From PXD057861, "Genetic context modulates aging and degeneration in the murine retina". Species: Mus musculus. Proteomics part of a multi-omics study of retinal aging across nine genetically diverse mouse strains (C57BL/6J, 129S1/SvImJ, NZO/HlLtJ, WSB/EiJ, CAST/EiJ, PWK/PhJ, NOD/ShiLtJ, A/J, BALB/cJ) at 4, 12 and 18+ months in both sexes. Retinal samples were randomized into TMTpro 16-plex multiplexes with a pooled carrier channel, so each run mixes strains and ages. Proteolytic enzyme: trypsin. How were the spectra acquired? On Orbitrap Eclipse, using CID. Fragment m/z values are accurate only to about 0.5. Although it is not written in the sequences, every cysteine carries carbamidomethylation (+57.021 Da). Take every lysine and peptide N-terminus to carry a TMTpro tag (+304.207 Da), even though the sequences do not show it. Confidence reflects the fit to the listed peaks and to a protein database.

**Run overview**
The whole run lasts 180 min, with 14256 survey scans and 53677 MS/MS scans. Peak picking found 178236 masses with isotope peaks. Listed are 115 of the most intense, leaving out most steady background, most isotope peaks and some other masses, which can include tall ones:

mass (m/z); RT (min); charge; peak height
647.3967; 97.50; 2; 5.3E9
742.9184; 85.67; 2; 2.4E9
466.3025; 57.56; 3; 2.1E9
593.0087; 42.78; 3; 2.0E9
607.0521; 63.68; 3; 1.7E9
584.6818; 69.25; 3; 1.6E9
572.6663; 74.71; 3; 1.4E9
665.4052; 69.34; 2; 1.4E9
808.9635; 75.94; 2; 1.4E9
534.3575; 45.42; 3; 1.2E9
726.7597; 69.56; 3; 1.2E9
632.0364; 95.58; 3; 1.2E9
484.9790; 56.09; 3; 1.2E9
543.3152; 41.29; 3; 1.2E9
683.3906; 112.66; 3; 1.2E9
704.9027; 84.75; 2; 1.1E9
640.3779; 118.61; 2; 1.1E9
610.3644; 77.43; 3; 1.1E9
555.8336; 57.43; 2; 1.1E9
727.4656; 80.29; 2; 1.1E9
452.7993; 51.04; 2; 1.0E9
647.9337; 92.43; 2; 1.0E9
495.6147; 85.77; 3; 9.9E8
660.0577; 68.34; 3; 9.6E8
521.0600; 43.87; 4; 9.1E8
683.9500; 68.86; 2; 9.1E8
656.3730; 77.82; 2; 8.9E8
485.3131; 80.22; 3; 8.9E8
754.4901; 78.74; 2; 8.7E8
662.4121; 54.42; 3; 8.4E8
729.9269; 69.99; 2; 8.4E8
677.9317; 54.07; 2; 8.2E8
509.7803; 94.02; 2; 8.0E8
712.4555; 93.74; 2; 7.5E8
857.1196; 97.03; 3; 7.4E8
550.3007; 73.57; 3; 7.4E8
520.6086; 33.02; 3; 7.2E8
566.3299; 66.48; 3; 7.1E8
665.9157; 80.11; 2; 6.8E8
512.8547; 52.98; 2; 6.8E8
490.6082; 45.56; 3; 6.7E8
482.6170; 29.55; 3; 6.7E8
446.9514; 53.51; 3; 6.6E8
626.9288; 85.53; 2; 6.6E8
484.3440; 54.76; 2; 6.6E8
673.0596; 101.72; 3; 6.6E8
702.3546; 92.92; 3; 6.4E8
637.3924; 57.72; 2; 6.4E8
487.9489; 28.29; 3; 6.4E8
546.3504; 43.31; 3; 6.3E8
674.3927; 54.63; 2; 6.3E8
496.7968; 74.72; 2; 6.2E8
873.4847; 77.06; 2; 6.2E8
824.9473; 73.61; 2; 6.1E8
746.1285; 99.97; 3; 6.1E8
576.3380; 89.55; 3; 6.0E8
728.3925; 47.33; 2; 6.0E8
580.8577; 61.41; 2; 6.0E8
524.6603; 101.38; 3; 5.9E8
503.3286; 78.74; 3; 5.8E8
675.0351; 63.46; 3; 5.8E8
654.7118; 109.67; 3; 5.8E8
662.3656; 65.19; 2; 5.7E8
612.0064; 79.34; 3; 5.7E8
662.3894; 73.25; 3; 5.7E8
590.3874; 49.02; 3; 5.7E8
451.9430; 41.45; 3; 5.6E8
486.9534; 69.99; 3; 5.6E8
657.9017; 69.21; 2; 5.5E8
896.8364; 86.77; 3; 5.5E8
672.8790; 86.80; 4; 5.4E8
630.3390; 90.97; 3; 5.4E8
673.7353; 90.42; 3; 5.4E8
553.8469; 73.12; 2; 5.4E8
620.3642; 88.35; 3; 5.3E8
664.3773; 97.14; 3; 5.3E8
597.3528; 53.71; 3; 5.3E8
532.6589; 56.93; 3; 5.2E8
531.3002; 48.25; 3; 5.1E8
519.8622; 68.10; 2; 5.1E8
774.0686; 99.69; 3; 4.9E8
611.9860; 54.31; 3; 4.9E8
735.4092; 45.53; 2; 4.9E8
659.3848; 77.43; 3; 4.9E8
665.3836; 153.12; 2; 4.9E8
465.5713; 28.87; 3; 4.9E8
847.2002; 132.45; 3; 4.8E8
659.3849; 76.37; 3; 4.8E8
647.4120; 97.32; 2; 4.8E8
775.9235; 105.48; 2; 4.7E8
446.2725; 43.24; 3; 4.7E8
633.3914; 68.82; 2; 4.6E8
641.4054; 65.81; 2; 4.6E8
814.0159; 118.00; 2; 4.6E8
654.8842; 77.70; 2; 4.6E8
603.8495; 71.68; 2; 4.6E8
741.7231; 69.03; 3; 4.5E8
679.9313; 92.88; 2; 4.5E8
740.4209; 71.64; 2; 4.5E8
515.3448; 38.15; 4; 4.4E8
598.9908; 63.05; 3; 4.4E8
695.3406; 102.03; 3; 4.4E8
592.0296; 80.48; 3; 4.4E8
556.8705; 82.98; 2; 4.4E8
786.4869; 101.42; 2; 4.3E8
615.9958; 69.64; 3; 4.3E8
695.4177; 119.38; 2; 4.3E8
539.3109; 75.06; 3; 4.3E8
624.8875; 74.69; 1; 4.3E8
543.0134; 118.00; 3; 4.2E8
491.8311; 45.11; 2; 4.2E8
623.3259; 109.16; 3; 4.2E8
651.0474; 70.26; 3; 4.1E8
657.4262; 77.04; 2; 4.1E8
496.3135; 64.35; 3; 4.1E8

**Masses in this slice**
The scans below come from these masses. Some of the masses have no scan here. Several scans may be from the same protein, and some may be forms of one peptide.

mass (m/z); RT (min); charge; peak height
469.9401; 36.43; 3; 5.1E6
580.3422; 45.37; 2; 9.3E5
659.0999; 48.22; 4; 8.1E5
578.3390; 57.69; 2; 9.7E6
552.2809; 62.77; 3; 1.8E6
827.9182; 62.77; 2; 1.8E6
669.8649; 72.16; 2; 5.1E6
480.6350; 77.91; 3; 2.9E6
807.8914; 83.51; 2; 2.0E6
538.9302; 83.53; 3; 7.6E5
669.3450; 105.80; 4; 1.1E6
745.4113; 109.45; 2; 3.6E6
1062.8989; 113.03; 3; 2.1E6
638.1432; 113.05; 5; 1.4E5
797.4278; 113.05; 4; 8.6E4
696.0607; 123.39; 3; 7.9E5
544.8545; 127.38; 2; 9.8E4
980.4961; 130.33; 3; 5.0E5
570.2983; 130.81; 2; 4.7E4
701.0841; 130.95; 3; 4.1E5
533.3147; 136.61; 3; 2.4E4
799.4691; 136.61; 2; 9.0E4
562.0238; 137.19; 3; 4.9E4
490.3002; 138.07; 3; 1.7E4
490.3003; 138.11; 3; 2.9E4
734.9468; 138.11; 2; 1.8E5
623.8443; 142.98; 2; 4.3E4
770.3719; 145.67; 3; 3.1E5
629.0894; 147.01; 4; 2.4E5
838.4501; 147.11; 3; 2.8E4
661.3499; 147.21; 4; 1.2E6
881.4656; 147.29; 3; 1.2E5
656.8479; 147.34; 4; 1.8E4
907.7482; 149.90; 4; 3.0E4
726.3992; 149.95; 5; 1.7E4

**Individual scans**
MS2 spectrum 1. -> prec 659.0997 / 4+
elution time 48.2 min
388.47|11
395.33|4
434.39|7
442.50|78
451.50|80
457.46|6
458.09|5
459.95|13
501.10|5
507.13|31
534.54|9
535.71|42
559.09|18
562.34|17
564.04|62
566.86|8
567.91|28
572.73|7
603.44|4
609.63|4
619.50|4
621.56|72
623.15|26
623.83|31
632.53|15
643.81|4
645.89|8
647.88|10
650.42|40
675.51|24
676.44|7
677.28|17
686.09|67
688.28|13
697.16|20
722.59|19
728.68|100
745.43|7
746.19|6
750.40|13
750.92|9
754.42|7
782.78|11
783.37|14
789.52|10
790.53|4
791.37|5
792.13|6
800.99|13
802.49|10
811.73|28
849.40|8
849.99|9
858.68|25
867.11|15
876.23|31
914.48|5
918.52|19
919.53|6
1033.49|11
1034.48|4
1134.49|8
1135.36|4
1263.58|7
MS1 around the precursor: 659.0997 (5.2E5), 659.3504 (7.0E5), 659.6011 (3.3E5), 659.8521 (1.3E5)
Likeliest peptide: EQINEDTEEDGGEKK
Confidence in the match: 99%
Next best: n/a
Source protein: High mobility group nucleosome-binding domain-containing protein 5 (Hmgn5, Q9JL35)
Annotated peaks:
- 451.50: y1
- 442.50: y2^2+
- 621.56: y6^2+
- 686.09: y7^2+
- 564.04: y5^2+
- 535.71: y4^2+
- 876.23: b13^2+
- 507.13: y3^2+
- 811.73: b12^2+
- 567.91: b7^2+
- 858.68: y10^2+
- 675.51: b3
- 697.16: b9^2+
- 918.52: b5
- 559.09: b7-H2O^2+
- 562.34: b2
- 632.53: b8^2+
- 867.11: b13-H2O^2+
- 459.95: b5^2+
- 750.40: y8^2+
- 800.99: y9^2+
- 1033.49: b6
- 782.78: b11^2+
- 802.49: b12-H2O^2+
- 789.52: b4
- 534.54: y9^3+ or a2
- 1134.49: b7
- 754.42: b10^2+
- 1263.58: b8
- 676.44: b3 13C
- 745.43: b10-H2O^2+
- 919.53: b5 13C
- 792.13: y9-H2O^2+
- 1135.36: b7 13C
- 1034.48: b6 13C
- 790.53: b4 13C

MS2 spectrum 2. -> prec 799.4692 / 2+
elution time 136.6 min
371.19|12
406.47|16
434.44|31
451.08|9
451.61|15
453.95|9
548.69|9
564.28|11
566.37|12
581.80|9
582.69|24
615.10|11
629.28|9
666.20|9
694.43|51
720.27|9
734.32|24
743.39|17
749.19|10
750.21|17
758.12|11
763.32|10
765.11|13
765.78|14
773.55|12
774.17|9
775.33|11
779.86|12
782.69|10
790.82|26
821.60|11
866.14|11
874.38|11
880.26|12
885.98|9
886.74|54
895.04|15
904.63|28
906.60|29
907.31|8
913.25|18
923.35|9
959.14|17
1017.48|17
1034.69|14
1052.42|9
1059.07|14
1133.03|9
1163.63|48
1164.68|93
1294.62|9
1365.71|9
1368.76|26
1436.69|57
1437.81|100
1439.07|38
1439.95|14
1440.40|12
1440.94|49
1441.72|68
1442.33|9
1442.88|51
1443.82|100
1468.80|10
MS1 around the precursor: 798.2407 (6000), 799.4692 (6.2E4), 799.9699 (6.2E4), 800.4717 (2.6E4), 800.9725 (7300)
Likeliest peptide: EFLVLQEIFR
Confidence in the match: 98%
Next best: n/a
Source protein: Calcium uptake protein 3, mitochondrial (Micu3, Q9CTY5)
Annotated peaks:
- 1164.68: y9
- 694.43: b3
- 1163.63: b7
- 434.44: b1
- 906.60: b5
- 904.63: y7
- 1017.48: y8
- 406.47: a1
- 1034.69: b6
- 564.28: y4

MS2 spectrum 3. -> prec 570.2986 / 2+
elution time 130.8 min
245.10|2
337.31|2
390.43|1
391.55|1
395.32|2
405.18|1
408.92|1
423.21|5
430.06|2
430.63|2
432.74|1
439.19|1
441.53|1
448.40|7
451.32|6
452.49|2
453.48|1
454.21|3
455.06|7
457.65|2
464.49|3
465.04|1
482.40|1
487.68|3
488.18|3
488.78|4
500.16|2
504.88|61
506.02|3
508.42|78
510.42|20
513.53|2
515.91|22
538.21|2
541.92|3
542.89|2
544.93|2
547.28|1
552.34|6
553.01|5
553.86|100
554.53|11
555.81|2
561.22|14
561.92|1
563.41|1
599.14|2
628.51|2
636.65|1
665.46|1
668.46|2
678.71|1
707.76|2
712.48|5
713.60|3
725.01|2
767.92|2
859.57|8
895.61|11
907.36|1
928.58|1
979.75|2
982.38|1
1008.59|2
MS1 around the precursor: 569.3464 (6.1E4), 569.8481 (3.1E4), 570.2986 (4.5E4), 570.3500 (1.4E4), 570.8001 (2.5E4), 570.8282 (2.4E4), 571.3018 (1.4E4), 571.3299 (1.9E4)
Likeliest peptide: RGGGGGGGGGF
Confidence in the match: 95%
Next best: n/a
Source protein: Keratin, type II cytoskeletal 2 epidermal (Krt2, Q3TTY5) (or a close relative), a common contaminant
Annotated peaks:
- 508.42: y7
- 561.22: p-H2O^2+
- 451.32: y6
- 452.49: y6 13C

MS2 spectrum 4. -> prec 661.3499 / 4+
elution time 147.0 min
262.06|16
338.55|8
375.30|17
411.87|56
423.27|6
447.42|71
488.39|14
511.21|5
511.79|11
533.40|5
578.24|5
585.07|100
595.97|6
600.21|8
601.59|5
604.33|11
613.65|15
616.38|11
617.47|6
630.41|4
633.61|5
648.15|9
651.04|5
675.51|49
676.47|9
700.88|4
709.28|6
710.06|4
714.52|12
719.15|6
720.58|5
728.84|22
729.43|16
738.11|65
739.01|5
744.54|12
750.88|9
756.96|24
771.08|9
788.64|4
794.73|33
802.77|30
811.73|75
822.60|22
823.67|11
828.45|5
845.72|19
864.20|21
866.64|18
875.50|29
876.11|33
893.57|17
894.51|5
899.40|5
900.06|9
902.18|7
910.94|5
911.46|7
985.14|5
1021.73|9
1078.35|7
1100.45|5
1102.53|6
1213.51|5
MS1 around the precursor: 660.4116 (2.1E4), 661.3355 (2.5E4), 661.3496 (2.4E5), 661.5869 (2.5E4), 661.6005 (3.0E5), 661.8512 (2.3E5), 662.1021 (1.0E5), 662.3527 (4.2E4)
Likeliest peptide: EVAAFAQFGSDLDAATQQLLSR
Confidence in the match: 99%
Next best: n/a
Source protein: ATP synthase F(1) complex subunit alpha, mitochondrial (Atp5f1a, Q03265)
Annotated peaks:
- 585.07: b8^2+
- 811.73: y15^2+
- 447.42: b6^2+
- 738.11: y14^2+
- 411.87: b5^2+
- 675.51: b4
- 875.50: y16^2+ or b6-H2O
- 822.60: b5
- 864.20: b14^2+
- 866.64: y16-H2O^2+
- 893.57: b6
- 375.30: y3
- 613.65: b9^2+
- 488.39: y4
- 714.52: b11^2+
- 744.54: y6
- 616.38: y5
- 604.33: b3
- 823.67: b5 13C
- 676.47: b4 13C
- 1021.73: b7
- 771.08: b12^2+
- 1078.35: b18^2+
- 902.18: y17-H2O^2+
- 423.27: y7^2+
- 1102.53: y10
- 894.51: b6 13C
- 910.94: y17^2+
- 533.40: b2

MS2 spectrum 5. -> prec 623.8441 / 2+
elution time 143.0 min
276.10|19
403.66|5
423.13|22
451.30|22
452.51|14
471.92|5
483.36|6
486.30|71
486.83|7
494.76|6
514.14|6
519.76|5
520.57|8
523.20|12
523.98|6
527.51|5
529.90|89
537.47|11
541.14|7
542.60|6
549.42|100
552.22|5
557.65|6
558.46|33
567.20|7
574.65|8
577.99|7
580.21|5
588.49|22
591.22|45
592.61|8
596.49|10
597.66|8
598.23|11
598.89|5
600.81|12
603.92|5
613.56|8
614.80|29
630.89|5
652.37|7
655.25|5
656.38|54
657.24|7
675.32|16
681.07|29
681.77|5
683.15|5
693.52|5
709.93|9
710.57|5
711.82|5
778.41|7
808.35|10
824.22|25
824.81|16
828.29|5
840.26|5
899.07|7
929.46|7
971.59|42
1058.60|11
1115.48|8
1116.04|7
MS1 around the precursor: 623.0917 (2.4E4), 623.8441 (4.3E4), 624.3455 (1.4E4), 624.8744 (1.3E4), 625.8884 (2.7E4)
Likeliest peptide: FGFPAFSGI
Confidence in the match: 99%
Next best: n/a
Source protein: Biliverdin reductase A (Blvra, Q9CY64)
Annotated peaks:
- 656.38: b3
- 591.22: y6
- 971.59: b6
- 614.80: p-H2O^2+
- 423.13: y4
- 276.10: y3
- 1058.60: b7
- 1115.48: b8
- 657.24: b3 13C

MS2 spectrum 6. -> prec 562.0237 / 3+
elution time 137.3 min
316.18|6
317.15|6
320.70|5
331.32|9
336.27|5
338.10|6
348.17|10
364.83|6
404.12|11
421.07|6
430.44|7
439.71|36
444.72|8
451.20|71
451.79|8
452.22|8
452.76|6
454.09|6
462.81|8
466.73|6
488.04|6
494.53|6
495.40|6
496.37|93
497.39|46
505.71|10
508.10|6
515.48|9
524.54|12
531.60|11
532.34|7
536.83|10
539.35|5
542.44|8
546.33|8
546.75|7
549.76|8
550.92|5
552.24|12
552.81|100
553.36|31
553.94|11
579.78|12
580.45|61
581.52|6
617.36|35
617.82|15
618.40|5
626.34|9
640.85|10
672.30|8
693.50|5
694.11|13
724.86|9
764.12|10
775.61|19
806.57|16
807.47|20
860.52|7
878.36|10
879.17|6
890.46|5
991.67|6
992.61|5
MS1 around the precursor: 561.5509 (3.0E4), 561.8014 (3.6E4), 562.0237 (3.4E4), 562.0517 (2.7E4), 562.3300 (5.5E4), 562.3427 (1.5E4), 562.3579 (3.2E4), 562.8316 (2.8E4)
Likeliest peptide: EFLIALLEK
Confidence in the match: 99%
Next best: n/a
Source protein: DnaJ heat shock protein family (Hsp40) member C13 (Dnajc13, D4AFX7)
Annotated peaks:
- 451.20: y1
- 580.45: y2
- 439.71: b5^2+ or y5^2+
- 617.36: b8^2+
- 807.47: b4
- 806.57: y4
- 552.24: y7^2+
- 404.12: b4^2+ or y4^2+
- 878.36: b5
- 626.34: y8^2+
- 991.67: b6
- 879.17: b5 13C
- 581.52: y2 13C
- 693.50: y3

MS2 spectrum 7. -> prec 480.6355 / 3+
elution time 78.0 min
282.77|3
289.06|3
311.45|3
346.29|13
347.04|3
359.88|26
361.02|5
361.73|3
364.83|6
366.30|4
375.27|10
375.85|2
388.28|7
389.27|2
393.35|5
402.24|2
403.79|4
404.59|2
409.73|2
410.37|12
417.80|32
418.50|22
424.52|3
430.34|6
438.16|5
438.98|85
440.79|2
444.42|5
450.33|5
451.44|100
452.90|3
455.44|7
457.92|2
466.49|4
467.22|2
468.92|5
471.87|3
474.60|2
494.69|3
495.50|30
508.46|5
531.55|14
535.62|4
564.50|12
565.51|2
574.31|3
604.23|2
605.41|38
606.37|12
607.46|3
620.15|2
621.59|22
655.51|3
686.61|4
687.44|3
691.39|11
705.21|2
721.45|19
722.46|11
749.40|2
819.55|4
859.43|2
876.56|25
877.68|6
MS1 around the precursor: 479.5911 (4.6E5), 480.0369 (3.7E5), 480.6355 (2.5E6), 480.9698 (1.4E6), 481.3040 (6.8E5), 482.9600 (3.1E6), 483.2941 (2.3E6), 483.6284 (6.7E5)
Likeliest peptide: ILCQGLK
Confidence in the match: 98%
Next best: n/a
Source protein: Ribonuclease inhibitor (Rnh1, Q91VI7) (or a close relative)
Annotated peaks:
- 451.44: y1
- 438.98: b5^2+
- 495.50: b6^2+
- 876.56: b5
- 418.50: b1
- 621.59: y3
- 531.55: b2
- 346.29: b3^2+
- 410.37: b4^2+
- 564.50: y2
- 691.39: b3
- 375.27: y4^2+
- 455.44: y5^2+
- 877.68: b5 13C
- 819.55: b4
- 565.51: y2 13C

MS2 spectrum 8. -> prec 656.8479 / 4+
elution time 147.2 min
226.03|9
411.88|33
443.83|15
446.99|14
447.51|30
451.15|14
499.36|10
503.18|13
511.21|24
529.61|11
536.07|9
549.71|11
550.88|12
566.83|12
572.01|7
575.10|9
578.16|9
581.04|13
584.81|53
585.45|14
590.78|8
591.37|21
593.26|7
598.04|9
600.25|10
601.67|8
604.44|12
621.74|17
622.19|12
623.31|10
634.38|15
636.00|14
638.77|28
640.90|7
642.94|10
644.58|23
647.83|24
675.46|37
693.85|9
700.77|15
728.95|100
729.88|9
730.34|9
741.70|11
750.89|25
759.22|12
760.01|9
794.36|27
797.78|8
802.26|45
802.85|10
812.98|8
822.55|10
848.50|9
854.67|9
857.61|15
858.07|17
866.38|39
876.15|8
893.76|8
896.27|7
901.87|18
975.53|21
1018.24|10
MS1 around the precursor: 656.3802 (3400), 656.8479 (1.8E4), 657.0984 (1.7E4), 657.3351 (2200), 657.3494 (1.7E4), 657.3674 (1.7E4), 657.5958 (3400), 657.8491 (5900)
Likeliest peptide: EVAAFAQFGS[Dehydrated]DLDAATQQLLSR
Confidence in the match: 15%
Next best: EVAAFAQFGSD[Dehydrated]LDAATQQLLSR - 5%; EVAAFAQFGSDLD[Dehydrated]AATQQLLSR - 5%; EVAAFAQFGSDLDAATQQLLS[Dehydrated]R - 5%
The doubt is over which residue is modified.
Source protein: ATP synthase F(1) complex subunit alpha, mitochondrial (Atp5f1a, Q03265), if the peptide is right
Annotated peaks for the first candidate:
- 728.95: y14^2+
- 584.81: b8^2+
- 802.26: y15^2+
- 866.38: y16^2+
- 675.46: b4
- 411.88: b5^2+
- 447.51: b6^2+
- 975.53: y18^2+
- 901.87: y17^2+
- 604.44: b3
- 822.55: b5

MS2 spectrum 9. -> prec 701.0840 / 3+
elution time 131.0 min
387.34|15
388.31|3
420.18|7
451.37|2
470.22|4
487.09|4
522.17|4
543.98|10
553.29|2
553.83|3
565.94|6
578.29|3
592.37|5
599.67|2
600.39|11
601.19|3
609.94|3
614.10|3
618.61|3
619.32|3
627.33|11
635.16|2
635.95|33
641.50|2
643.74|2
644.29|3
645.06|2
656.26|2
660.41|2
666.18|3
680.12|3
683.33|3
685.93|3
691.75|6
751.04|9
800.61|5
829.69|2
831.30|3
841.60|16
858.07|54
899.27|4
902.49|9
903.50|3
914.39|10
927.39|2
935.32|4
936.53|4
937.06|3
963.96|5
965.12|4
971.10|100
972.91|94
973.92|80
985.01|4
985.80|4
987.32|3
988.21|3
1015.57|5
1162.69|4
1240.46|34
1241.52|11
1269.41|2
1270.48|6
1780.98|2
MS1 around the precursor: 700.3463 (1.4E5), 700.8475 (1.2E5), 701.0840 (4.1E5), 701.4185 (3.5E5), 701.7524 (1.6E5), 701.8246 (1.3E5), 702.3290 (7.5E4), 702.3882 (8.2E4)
Likeliest peptide: DKSFLAMVVDIVR
Confidence in the match: 99%
Next best: n/a
Source protein: Pyridoxal kinase (Pdxk, Q8K183)
Annotated peaks:
- 858.07: b10^2+
- 635.95: b6^2+
- 841.60: y12^2+
- 387.34: y3
- 600.39: b5^2+
- 627.33: b6-NH3^2+ or b6-H2O^2+
- 543.98: b4^2+
- 914.39: b11^2+
- 751.04: b8^2+
- 902.49: y8
- 420.18: b1
- 963.96: b12^2+
- 1015.57: y9
- 800.61: b9^2+
- 470.22: b3^2+
- 1162.69: y10
- 388.31: y3 13C
- 903.50: y8 13C

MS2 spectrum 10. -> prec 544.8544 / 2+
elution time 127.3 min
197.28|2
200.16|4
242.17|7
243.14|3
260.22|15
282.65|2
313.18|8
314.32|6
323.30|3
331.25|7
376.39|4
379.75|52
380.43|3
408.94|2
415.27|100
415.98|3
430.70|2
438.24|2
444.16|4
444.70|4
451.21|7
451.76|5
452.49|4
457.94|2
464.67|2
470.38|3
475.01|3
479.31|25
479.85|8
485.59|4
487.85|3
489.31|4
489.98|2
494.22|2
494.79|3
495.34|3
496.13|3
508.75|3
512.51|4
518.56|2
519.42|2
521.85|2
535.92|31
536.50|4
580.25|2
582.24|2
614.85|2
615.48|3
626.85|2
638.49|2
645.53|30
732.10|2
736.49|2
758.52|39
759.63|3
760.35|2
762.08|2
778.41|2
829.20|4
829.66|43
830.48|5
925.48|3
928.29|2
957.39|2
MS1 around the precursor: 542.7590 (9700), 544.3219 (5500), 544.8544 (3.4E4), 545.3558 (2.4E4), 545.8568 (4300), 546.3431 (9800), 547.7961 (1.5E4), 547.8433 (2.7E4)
Likeliest peptide: ALGVLAQL
Confidence in the match: 99%
Next best: n/a
Source protein: Citrate synthase, mitochondrial (Cs, Q9CZU6)
Annotated peaks:
- 829.66: b6
- 758.52: b5
- 535.92: p-H2O^2+
- 645.53: b4
- 260.22: y2
- 313.18: y3-H2O
- 331.25: y3
- 242.17: y2-H2O
- 830.48: b6 13C
- 489.31: b2
- 376.39: b1
- 759.63: b5 13C

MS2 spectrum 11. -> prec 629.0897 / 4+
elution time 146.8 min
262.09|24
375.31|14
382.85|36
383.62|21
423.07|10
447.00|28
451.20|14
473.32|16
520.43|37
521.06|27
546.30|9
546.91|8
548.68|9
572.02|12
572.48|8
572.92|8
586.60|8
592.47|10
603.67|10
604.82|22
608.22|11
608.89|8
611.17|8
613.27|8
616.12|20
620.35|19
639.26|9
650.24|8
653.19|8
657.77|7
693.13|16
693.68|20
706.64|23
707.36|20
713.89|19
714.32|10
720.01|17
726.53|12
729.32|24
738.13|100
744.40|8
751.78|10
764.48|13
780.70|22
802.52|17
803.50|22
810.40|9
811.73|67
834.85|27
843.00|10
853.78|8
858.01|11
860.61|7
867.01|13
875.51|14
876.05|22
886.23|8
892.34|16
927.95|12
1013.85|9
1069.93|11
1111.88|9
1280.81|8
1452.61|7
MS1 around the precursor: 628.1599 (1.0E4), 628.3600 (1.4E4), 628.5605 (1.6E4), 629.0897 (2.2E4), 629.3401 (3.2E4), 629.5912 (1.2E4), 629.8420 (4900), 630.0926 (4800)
Compared with scan 4, this peptide measures about 129.04 Da lighter. The peaks in common include scan 4's y3, y5, y6, y7^2+, y14^2+ and y15^2+. Shifted by that mass, divided by the ion's charge: that scan's b4 to 546.30 (b3 here), b5 to 693.13 (b4 here), b6^2+ to 382.85 (b5^2+ here), b7 to 892.34 (b6 here), b8^2+ to 520.43 (b7^2+ here).
Likeliest peptide: VAAFAQFGSDLDAATQQLLSR
Confidence in the match: 99%
Next best: n/a
Source protein: ATP synthase F(1) complex subunit alpha, mitochondrial (Atp5f1a, Q03265)
Annotated peaks:
- 738.13: y14^2+
- 811.73: y15^2+
- 520.43: b7^2+
- 382.85: b5^2+
- 834.85: b14^2+
- 262.09: y2
- 706.64: b11^2+
- 616.12: y5
- 892.34: b6
- 693.13: b4
- 375.31: y3
- 875.51: y16^2+
- 608.22: y11^2+
- 1069.93: b18^2+
- 423.07: y7^2+
- 546.30: b3
- 1013.85: b17^2+
- 650.24: b10^2+
- 744.40: y6

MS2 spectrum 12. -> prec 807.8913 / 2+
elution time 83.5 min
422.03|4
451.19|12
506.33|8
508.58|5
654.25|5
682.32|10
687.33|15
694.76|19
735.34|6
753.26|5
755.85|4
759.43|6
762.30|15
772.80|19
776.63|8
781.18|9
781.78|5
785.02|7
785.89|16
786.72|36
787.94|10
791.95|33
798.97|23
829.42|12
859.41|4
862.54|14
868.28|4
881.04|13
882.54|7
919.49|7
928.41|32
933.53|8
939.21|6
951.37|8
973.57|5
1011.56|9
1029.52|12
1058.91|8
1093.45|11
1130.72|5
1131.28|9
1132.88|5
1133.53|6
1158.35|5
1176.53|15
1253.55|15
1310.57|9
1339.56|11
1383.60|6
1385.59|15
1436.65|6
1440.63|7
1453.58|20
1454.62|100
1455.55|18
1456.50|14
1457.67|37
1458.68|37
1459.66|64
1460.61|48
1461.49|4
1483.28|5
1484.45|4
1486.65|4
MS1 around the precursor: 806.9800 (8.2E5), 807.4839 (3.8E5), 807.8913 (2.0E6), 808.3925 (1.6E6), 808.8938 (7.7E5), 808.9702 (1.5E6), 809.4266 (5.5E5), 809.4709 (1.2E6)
Likeliest peptide: GCCFVTFYTR
Confidence in the match: 99%
Next best: n/a
Source protein: CUGBP Elav-like family member 2 (Celf2, Q9Z0H4) (or a close relative)
Annotated peaks:
- 928.41: b5
- 798.97: p-H2O^2+
- 1253.55: y9
- 687.33: y5
- 1176.53: b7
- 1029.52: b6
- 829.42: b4
- 1093.45: y8
- 1339.56: b8
- 682.32: b3
- 1011.56: b6-H2O
- 933.53: y7
- 1440.63: b9
- 654.25: a3

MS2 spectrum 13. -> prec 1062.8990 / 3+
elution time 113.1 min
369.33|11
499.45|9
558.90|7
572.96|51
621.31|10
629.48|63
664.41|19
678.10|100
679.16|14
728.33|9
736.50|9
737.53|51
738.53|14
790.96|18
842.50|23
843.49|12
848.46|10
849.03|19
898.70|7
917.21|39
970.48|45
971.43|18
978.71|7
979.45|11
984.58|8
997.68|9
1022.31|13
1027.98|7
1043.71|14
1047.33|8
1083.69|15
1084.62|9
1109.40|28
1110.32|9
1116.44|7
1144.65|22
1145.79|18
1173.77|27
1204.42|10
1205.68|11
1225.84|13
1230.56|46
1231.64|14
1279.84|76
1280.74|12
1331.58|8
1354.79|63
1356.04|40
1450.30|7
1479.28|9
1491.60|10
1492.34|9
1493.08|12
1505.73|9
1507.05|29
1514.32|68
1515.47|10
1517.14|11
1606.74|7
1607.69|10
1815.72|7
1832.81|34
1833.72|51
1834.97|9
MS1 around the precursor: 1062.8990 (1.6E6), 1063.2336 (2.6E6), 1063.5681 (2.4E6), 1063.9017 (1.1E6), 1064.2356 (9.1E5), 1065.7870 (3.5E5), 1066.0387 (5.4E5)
Likeliest peptide: KPYFPIPEDCTFIQNVPLEDR
Confidence in the match: 99%
Next best: n/a
Source protein: Heterogeneous nuclear ribonucleoprotein U (Hnrnpu, Q8VEK3)
Annotated peaks:
- 678.10: b6^2+
- 1279.84: b16^2+
- 629.48: y5
- 1354.79: b6
- 572.96: b4^2+
- 737.53: b1
- 1230.56: y10
- 970.48: y8
- 917.21: y15^2+
- 1832.81: y15
- 1507.05: b20^2+
- 1109.40: b13^2+
- 842.50: y7
- 1144.65: b4
- 971.43: y8 13C
- 1145.79: b4 13C
- 790.96: b8^2+
- 1083.69: y9
- 1231.64: y10 13C
- 738.53: b1 13C
- 1043.71: b12-H2O^2+
- 1022.31: y17^2+
- 1225.84: y20^2+
- 843.49: y7 13C
- 369.33: b1^2+
- 979.45: b11^2+
- 848.46: b9^2+
- 621.31: b5^2+
- 1491.60: y12
- 1084.62: y9 13C
- 997.68: b3
- 499.45: b3^2+
- 728.33: y6
- 1331.58: y11
- 1815.72: y15-NH3
- 1606.74: y13

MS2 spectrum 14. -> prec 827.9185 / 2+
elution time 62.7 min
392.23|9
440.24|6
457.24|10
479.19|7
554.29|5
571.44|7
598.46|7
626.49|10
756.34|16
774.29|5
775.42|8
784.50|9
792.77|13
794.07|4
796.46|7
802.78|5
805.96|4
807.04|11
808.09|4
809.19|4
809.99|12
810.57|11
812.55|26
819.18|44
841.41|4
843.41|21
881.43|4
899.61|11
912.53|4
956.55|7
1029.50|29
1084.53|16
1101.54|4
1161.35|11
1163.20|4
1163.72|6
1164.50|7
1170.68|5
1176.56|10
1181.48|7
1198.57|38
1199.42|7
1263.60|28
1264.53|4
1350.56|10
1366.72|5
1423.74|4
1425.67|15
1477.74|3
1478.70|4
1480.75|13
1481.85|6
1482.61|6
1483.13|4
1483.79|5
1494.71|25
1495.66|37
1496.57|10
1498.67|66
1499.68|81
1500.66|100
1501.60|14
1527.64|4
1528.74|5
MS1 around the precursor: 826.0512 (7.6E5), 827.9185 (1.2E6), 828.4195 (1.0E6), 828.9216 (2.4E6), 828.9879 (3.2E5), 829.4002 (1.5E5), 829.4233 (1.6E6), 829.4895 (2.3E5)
Likeliest peptide: SSFWSGQNPANR
Confidence in the match: 99%
Next best: n/a
Source protein: ABC transporter A subfamily member, A8a (Abca8a, A4PBQ7)
Annotated peaks:
- 819.18: p-H2O^2+
- 1198.57: b8
- 1029.50: y9
- 1263.60: y11
- 812.55: b4
- 843.41: y8
- 1084.53: b7
- 756.34: y7
- 1480.75: b11
- 899.61: b5
- 457.24: y4
- 1176.56: y10
- 626.49: b3
- 392.23: b1
- 784.50: a4
- 479.19: b2
- 598.46: a3
- 571.44: y5
- 956.55: b6
- 1199.42: b8 13C
- 1181.48: b8-NH3
- 440.24: y4-NH3
- 1481.85: b11 13C
- 554.29: y5-NH3
- 1366.72: b10
- 1170.68: a8
- 1264.53: y11 13C
- 881.43: b5-H2O

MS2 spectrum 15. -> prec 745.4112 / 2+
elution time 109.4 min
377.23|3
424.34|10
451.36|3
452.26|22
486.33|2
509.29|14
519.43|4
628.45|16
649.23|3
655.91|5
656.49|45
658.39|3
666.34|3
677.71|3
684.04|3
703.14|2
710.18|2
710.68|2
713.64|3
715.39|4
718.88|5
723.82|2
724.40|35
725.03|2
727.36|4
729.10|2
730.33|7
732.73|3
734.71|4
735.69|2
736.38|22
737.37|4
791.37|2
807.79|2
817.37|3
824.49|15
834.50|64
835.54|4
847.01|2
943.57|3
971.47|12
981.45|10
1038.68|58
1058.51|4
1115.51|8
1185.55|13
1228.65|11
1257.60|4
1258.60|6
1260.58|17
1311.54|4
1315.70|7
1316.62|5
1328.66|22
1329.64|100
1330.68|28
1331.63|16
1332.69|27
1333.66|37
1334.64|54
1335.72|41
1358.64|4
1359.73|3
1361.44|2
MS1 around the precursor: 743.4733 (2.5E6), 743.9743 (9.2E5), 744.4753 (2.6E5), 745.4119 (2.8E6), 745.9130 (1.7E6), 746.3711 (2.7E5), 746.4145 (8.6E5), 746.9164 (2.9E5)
Relative to scan 5, the neutral mass is about 243.13 Da heavier. Recurring here: that scan's b3, b6, b7 and b8. Moved by the same mass: scan 5's y4 to 666.34 (y6 here), y6 to 834.50 (y8 here).
Likeliest peptide: FGFPAFSGISR
Confidence in the match: 99%
Next best: n/a
Source protein: Biliverdin reductase A (Blvra, Q9CY64)
Annotated peaks:
- 834.50: y8
- 1038.68: y10
- 656.49: b3
- 452.26: b1
- 736.38: p-H2O^2+
- 628.45: a3
- 824.49: b5
- 509.29: b2
- 971.47: b6
- 1228.65: b9
- 424.34: a1
- 981.45: y9
- 1115.51: b8
- 1315.70: b10
- 1316.62: b10 13C
- 1058.51: b7
- 835.54: y8 13C
- 666.34: y6
- 649.23: y6-NH3
- 943.57: a6
- 817.37: y8-NH3

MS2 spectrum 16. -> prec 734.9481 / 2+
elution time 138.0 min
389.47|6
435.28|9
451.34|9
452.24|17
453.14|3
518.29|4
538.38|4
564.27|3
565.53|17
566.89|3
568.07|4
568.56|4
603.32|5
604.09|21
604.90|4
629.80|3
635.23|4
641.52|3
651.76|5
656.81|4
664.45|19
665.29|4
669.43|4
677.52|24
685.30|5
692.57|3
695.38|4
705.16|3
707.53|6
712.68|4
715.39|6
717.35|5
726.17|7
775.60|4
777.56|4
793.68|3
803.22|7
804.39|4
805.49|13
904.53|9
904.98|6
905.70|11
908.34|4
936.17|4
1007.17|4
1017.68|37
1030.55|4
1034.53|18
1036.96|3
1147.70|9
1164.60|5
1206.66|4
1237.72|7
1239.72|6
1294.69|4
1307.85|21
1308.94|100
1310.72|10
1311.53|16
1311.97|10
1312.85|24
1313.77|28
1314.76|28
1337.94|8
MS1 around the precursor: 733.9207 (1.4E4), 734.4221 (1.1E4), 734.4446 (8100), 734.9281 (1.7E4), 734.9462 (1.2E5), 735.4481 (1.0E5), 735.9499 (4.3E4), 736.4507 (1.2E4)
Against scan 2, this peptide measures about 129.04 Da lighter. Shared peaks include scan 2's y4, y7 and y8. Shifted by that mass: that scan's b3 to 565.53 (b2 here), b5 to 777.56 (b4 here), b6 to 905.70 (b5 here), b7 to 1034.53 (b6 here).
Likeliest peptide: FLVLQEIFR
Confidence in the match: 99%
Next best: n/a
Source protein: Calcium uptake protein 3, mitochondrial (Micu3, Q9CTY5)
Annotated peaks:
- 1017.68: y8
- 664.45: b3
- 1034.53: b6
- 452.24: b1
- 565.53: b2
- 805.49: y6
- 905.70: b5
- 1147.70: b7
- 435.28: y3
- 904.53: y7
- 777.56: b4
- 1294.69: b8
- 665.29: b3 13C
- 453.14: b1 13C
- 564.27: y4

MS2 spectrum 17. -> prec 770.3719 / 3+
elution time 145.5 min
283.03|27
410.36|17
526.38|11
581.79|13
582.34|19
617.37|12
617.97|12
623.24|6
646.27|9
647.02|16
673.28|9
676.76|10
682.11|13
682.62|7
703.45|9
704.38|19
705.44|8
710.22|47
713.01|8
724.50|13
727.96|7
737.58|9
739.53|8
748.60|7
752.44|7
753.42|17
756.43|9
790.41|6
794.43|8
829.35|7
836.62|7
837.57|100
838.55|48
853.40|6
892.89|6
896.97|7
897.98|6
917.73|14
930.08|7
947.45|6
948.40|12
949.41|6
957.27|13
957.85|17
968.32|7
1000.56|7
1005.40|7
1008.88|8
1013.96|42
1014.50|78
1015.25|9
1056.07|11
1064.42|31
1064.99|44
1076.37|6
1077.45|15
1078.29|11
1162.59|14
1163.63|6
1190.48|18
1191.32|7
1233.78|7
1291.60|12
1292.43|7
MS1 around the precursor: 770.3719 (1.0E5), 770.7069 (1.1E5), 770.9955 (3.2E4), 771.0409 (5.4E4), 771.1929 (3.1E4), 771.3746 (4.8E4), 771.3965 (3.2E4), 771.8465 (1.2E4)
Likeliest peptide: GNFTLPEVAECFDEITY
Confidence in the match: 90%
Next best: n/a
Source protein: Heterogeneous nuclear ribonucleoprotein U (Hnrnpu, Q8VEK3)
Annotated peaks:
- 837.57: b5
- 838.55: b5 13C
- 1064.99: b16^2+
- 1013.96: b15^2+
- 283.03: y2
- 957.85: b14^2+
- 1162.59: b8
- 581.79: b8^2+
- 724.50: b4
- 682.11: b10^2+
- 948.40: b14-H2O^2+
- 617.37: b9^2+
- 1233.78: b9
- 892.89: b13^2+
- 623.24: b3
- 1076.37: y8
- 947.45: y7
- 1163.63: b8 13C

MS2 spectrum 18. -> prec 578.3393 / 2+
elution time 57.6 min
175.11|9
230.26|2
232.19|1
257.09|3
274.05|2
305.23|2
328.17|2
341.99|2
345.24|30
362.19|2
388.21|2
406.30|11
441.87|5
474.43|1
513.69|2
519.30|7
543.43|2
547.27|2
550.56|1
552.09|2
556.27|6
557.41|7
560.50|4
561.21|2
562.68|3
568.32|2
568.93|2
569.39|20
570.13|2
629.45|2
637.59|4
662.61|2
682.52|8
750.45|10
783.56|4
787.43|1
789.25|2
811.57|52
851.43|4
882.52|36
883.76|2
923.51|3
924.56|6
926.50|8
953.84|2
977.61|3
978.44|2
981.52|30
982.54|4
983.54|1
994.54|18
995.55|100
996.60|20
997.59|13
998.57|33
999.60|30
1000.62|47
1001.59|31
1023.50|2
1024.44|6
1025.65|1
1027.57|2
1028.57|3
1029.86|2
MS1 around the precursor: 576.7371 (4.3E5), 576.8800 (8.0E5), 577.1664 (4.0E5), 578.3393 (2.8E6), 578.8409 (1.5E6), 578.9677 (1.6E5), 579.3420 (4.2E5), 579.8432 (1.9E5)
Likeliest peptide: TLYEAVR
Confidence in the match: 99%
Next best: n/a
Source protein: Large ribosomal subunit protein uL1 (Rpl10a, P53026)
Annotated peaks:
- 811.57: b4
- 882.52: b5
- 981.52: b6
- 345.24: y3
- 569.39: p-H2O^2+
- 406.30: b1
- 750.45: y6
- 175.11: y1
- 682.52: b3
- 519.30: b2
- 982.54: b6 13C
- 783.56: a4
- 257.09: y2-NH3
- 328.17: y3-NH3

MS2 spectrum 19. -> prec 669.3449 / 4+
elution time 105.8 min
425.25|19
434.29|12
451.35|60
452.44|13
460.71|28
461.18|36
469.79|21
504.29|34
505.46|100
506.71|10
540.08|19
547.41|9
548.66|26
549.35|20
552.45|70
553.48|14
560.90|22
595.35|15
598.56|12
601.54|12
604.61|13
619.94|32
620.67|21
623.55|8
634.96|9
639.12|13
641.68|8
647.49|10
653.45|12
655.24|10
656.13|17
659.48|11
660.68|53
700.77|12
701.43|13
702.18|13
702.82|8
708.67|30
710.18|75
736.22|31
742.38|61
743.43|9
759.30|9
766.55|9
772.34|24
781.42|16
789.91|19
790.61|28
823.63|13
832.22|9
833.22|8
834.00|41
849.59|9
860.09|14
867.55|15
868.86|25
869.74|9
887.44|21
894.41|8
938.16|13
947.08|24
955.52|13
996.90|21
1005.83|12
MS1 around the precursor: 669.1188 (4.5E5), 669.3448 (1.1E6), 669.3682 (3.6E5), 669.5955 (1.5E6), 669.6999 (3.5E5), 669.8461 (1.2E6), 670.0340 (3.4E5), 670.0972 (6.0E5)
Likeliest peptide: TCSLTAASCPYFCSVLTK
Confidence in the match: 99%
Next best: n/a
Source protein: Ribonuclease inhibitor (Rnh1, Q91VI7)
Annotated peaks:
- 710.18: y9^2+
- 552.45: y2
- 451.35: y1
- 619.94: b9-H2O^2+
- 868.86: y12^2+
- 789.91: y10^2+
- 867.55: b5
- 553.48: y2 13C
- 452.44: y1 13C
- 653.45: b3
- 766.55: b4

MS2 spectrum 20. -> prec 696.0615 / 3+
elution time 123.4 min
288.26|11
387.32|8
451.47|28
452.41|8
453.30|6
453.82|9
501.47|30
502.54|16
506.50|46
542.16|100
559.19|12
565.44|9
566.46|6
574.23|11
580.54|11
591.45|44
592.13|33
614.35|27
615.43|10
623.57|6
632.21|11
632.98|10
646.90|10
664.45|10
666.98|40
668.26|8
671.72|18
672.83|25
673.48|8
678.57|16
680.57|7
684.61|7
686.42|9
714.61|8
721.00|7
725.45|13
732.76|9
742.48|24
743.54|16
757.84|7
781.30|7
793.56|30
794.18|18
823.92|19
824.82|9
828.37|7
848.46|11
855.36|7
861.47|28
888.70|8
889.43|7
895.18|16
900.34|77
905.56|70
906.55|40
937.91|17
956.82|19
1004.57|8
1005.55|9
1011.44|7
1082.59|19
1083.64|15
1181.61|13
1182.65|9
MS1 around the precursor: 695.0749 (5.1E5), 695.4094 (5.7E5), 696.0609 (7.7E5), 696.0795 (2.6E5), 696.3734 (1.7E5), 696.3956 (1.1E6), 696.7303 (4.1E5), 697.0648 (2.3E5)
Likeliest peptide: LFEPYGAVYQINVLR
Confidence in the match: 99%
Next best: n/a
Source protein: CUGBP Elav-like family member 2 (Celf2, Q9Z0H4)
Annotated peaks:
- 542.16: b7^2+
- 900.34: b13^2+
- 905.56: y7
- 506.50: b6^2+
- 591.45: b8^2+
- 906.55: y7 13C
- 501.47: y4
- 793.56: b11^2+
- 614.35: y5
- 672.83: b9^2+
- 742.48: y6
- 956.82: b14^2+
- 1082.59: b7
- 1083.64: b7 13C
- 1181.61: b8
- 725.45: y6-NH3
- 288.26: y2
- 615.43: y5 13C
- 1182.65: b8 13C
- 565.44: b2
- 1004.57: y8
- 387.32: y3
- 1011.44: b6

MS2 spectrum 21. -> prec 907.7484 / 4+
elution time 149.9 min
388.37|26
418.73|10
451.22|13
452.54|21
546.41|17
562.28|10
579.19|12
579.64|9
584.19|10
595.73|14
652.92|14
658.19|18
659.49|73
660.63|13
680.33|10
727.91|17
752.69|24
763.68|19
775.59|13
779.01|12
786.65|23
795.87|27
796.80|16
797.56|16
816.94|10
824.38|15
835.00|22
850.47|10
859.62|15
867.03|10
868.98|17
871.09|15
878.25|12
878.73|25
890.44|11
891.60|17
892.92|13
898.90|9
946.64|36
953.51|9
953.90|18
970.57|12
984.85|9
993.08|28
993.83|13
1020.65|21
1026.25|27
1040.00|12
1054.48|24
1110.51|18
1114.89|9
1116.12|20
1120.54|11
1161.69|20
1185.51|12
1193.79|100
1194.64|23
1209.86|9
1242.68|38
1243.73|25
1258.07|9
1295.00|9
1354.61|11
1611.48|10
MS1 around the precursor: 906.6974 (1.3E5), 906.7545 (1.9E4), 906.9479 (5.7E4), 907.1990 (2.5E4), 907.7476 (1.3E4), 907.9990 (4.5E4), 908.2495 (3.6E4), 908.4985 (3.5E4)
Likeliest peptide: QILPFPLEPAPTLGLFSNYSTM[Oxidation]DPVQK
Confidence in the match: 90%
Next best: n/a
Source protein: Zinc finger protein 385A (Znf385a, Q8VD12)
Annotated peaks:
- 1193.79: y19^2+
- 659.49: b3
- 1242.68: b8
- 946.64: b15^2+
- 388.37: y4^2+
- 1243.73: b8 13C
- 953.90: y14^2+
- 868.98: y12^2+
- 546.41: b2
- 775.59: y4
- 451.22: y1
- 660.63: b3 13C
- 579.19: y2
- 1120.54: b18^2+ or y7-H2O
- 890.44: y5
- 562.28: y2-NH3
- 1258.07: y20^2+

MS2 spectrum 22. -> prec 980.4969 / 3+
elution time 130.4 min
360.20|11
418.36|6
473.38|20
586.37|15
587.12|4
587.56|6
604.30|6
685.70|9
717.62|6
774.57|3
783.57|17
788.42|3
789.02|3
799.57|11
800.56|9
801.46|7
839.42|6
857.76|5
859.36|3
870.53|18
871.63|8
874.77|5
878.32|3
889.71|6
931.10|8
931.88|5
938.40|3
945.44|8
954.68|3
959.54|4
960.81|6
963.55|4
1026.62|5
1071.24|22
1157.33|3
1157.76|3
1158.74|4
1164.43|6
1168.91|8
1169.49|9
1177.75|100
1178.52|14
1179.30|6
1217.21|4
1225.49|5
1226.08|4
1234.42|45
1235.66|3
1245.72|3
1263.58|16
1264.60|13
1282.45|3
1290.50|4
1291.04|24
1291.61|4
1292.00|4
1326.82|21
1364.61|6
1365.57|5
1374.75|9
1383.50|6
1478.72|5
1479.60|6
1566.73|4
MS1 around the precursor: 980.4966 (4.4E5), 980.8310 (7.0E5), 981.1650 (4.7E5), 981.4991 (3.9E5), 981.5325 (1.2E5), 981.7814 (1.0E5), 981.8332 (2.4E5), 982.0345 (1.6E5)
Likeliest peptide: LWLGDCDVTNSGCSSLANVLLANR
Confidence in the match: 99%
Next best: n/a
Source protein: Ribonuclease inhibitor (Rnh1, Q91VI7)
Annotated peaks:
- 1177.75: b19^2+
- 1234.42: b20^2+
- 1291.04: b21^2+
- 1071.24: b17^2+
- 473.38: y4
- 870.53: y8
- 783.57: b11^2+
- 1263.58: b8
- 586.37: y5
- 1264.60: b8 13C
- 360.20: y3
- 799.57: y7
- 1374.75: y13
- 871.63: y8 13C
- 1364.61: b9
- 604.30: b2
- 418.36: b1
- 717.62: b3
- 1365.57: b9 13C
- 1478.72: b10
- 788.42: y15^2+
- 1157.76: y11
- 774.57: b4
- 1245.72: b8-H2O

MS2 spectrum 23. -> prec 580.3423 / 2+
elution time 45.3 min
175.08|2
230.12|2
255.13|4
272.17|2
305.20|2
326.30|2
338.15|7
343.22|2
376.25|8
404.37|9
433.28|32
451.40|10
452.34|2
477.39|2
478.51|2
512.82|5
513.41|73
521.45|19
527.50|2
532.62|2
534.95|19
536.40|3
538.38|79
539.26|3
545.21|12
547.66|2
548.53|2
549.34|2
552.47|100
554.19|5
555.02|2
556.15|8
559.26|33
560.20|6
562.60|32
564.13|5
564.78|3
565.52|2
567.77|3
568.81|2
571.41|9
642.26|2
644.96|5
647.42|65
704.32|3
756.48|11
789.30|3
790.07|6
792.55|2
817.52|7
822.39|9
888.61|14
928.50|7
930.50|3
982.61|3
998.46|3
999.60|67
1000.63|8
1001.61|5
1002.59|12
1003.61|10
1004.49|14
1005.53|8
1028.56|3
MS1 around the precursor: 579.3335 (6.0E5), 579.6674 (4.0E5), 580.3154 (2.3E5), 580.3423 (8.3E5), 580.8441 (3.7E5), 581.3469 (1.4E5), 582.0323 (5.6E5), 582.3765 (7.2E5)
Likeliest peptide: VQDGIAPR
Confidence in the match: 99%
Next best: n/a
Source protein: Ubiquitin carboxyl-terminal hydrolase 5 (Usp5, P56399)
Annotated peaks:
- 513.41: y5
- 647.42: b3
- 888.61: b6
- 756.48: y7
- 571.41: p-H2O^2+
- 404.37: b1
- 817.52: b5
- 255.13: y2-NH3
- 704.32: b4
- 272.17: y2
- 326.30: y3-NH3

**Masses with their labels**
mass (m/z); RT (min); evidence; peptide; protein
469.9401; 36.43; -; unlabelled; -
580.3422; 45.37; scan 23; VQDGIAPR; Usp5
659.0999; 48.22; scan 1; EQINEDTEEDGGEKK; Hmgn5
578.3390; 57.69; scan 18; TLYEAVR; Rpl10a
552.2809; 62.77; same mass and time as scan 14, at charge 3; SSFWSGQNPANR; Abca8a
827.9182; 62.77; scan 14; SSFWSGQNPANR; Abca8a
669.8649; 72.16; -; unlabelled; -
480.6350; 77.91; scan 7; ILCQGLK; Rnh1 (or a close relative)
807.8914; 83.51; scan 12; GCCFVTFYTR; Celf2 (or a close relative)
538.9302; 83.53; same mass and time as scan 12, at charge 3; GCCFVTFYTR; Celf2 (or a close relative)
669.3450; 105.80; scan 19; TCSLTAASCPYFCSVLTK; Rnh1
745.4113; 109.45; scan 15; FGFPAFSGISR; Blvra
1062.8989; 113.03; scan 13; KPYFPIPEDCTFIQNVPLEDR; Hnrnpu
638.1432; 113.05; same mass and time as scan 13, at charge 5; KPYFPIPEDCTFIQNVPLEDR; Hnrnpu
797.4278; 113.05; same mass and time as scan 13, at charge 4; KPYFPIPEDCTFIQNVPLEDR; Hnrnpu
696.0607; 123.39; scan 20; LFEPYGAVYQINVLR; Celf2
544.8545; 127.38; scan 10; ALGVLAQL; Cs
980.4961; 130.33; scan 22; LWLGDCDVTNSGCSSLANVLLANR; Rnh1
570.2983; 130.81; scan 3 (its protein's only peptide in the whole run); RGGGGGGGGGF; Krt2 (or a close relative), a contaminant (rests on one peptide)
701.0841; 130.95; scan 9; DKSFLAMVVDIVR; Pdxk
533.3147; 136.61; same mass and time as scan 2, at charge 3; EFLVLQEIFR; Micu3
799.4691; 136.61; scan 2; EFLVLQEIFR; Micu3
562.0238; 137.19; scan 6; EFLIALLEK; Dnajc13
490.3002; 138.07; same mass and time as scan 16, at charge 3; FLVLQEIFR; Micu3
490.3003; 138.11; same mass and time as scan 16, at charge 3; FLVLQEIFR; Micu3
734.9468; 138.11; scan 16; FLVLQEIFR; Micu3
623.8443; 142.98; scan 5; FGFPAFSGI; Blvra
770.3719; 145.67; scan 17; GNFTLPEVAECFDEITY; Hnrnpu
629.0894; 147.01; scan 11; VAAFAQFGSDLDAATQQLLSR; Atp5f1a
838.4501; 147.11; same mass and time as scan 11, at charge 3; VAAFAQFGSDLDAATQQLLSR; Atp5f1a
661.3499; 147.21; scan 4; EVAAFAQFGSDLDAATQQLLSR; Atp5f1a
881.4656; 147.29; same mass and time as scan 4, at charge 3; EVAAFAQFGSDLDAATQQLLSR; Atp5f1a
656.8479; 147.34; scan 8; EVAAFAQFGS[Dehydrated]DLDAATQQLLSR (only a guess); Atp5f1a, if the peptide is right
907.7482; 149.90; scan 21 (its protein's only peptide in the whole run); QILPFPLEPAPTLGLFSNYSTM[Oxidation]DPVQK; Znf385a (rests on one peptide)
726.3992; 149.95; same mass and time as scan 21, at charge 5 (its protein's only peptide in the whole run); QILPFPLEPAPTLGLFSNYSTM[Oxidation]DPVQK; Znf385a (rests on one peptide)

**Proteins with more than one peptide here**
- Scans 2 and 16: 2 peptides of Calcium uptake protein 3, mitochondrial (Micu3, Q9CTY5). These scans cover residues 249-258 of its 523 residues.
- Scans 4 and 11: 2 peptides of ATP synthase F(1) complex subunit alpha, mitochondrial (Atp5f1a, Q03265). These scans cover residues 442-463 of its 553 residues. Scan 8 may belong here too.
- Scans 5 and 15: 2 peptides of Biliverdin reductase A (Blvra, Q9CY64). These scans cover residues 161-171 of its 295 residues.
- Scans 7, 19 and 22: 3 peptides of Ribonuclease inhibitor (Rnh1, Q91VI7). These scans cover residues 184-190, 317-334 and 370-393 of its 456 residues. 1 of the peptides could also come from a close relative.
- Scans 12 and 20: 2 peptides of CUGBP Elav-like family member 2 (Celf2, Q9Z0H4). These scans cover residues 59-73 and 84-93 of its 508 residues. 1 of the peptides could also come from a close relative.
- Scans 13 and 17: 2 peptides of Heterogeneous nuclear ribonucleoprotein U (Hnrnpu, Q8VEK3). These scans cover residues 440-460 and 614-630 of its 800 residues.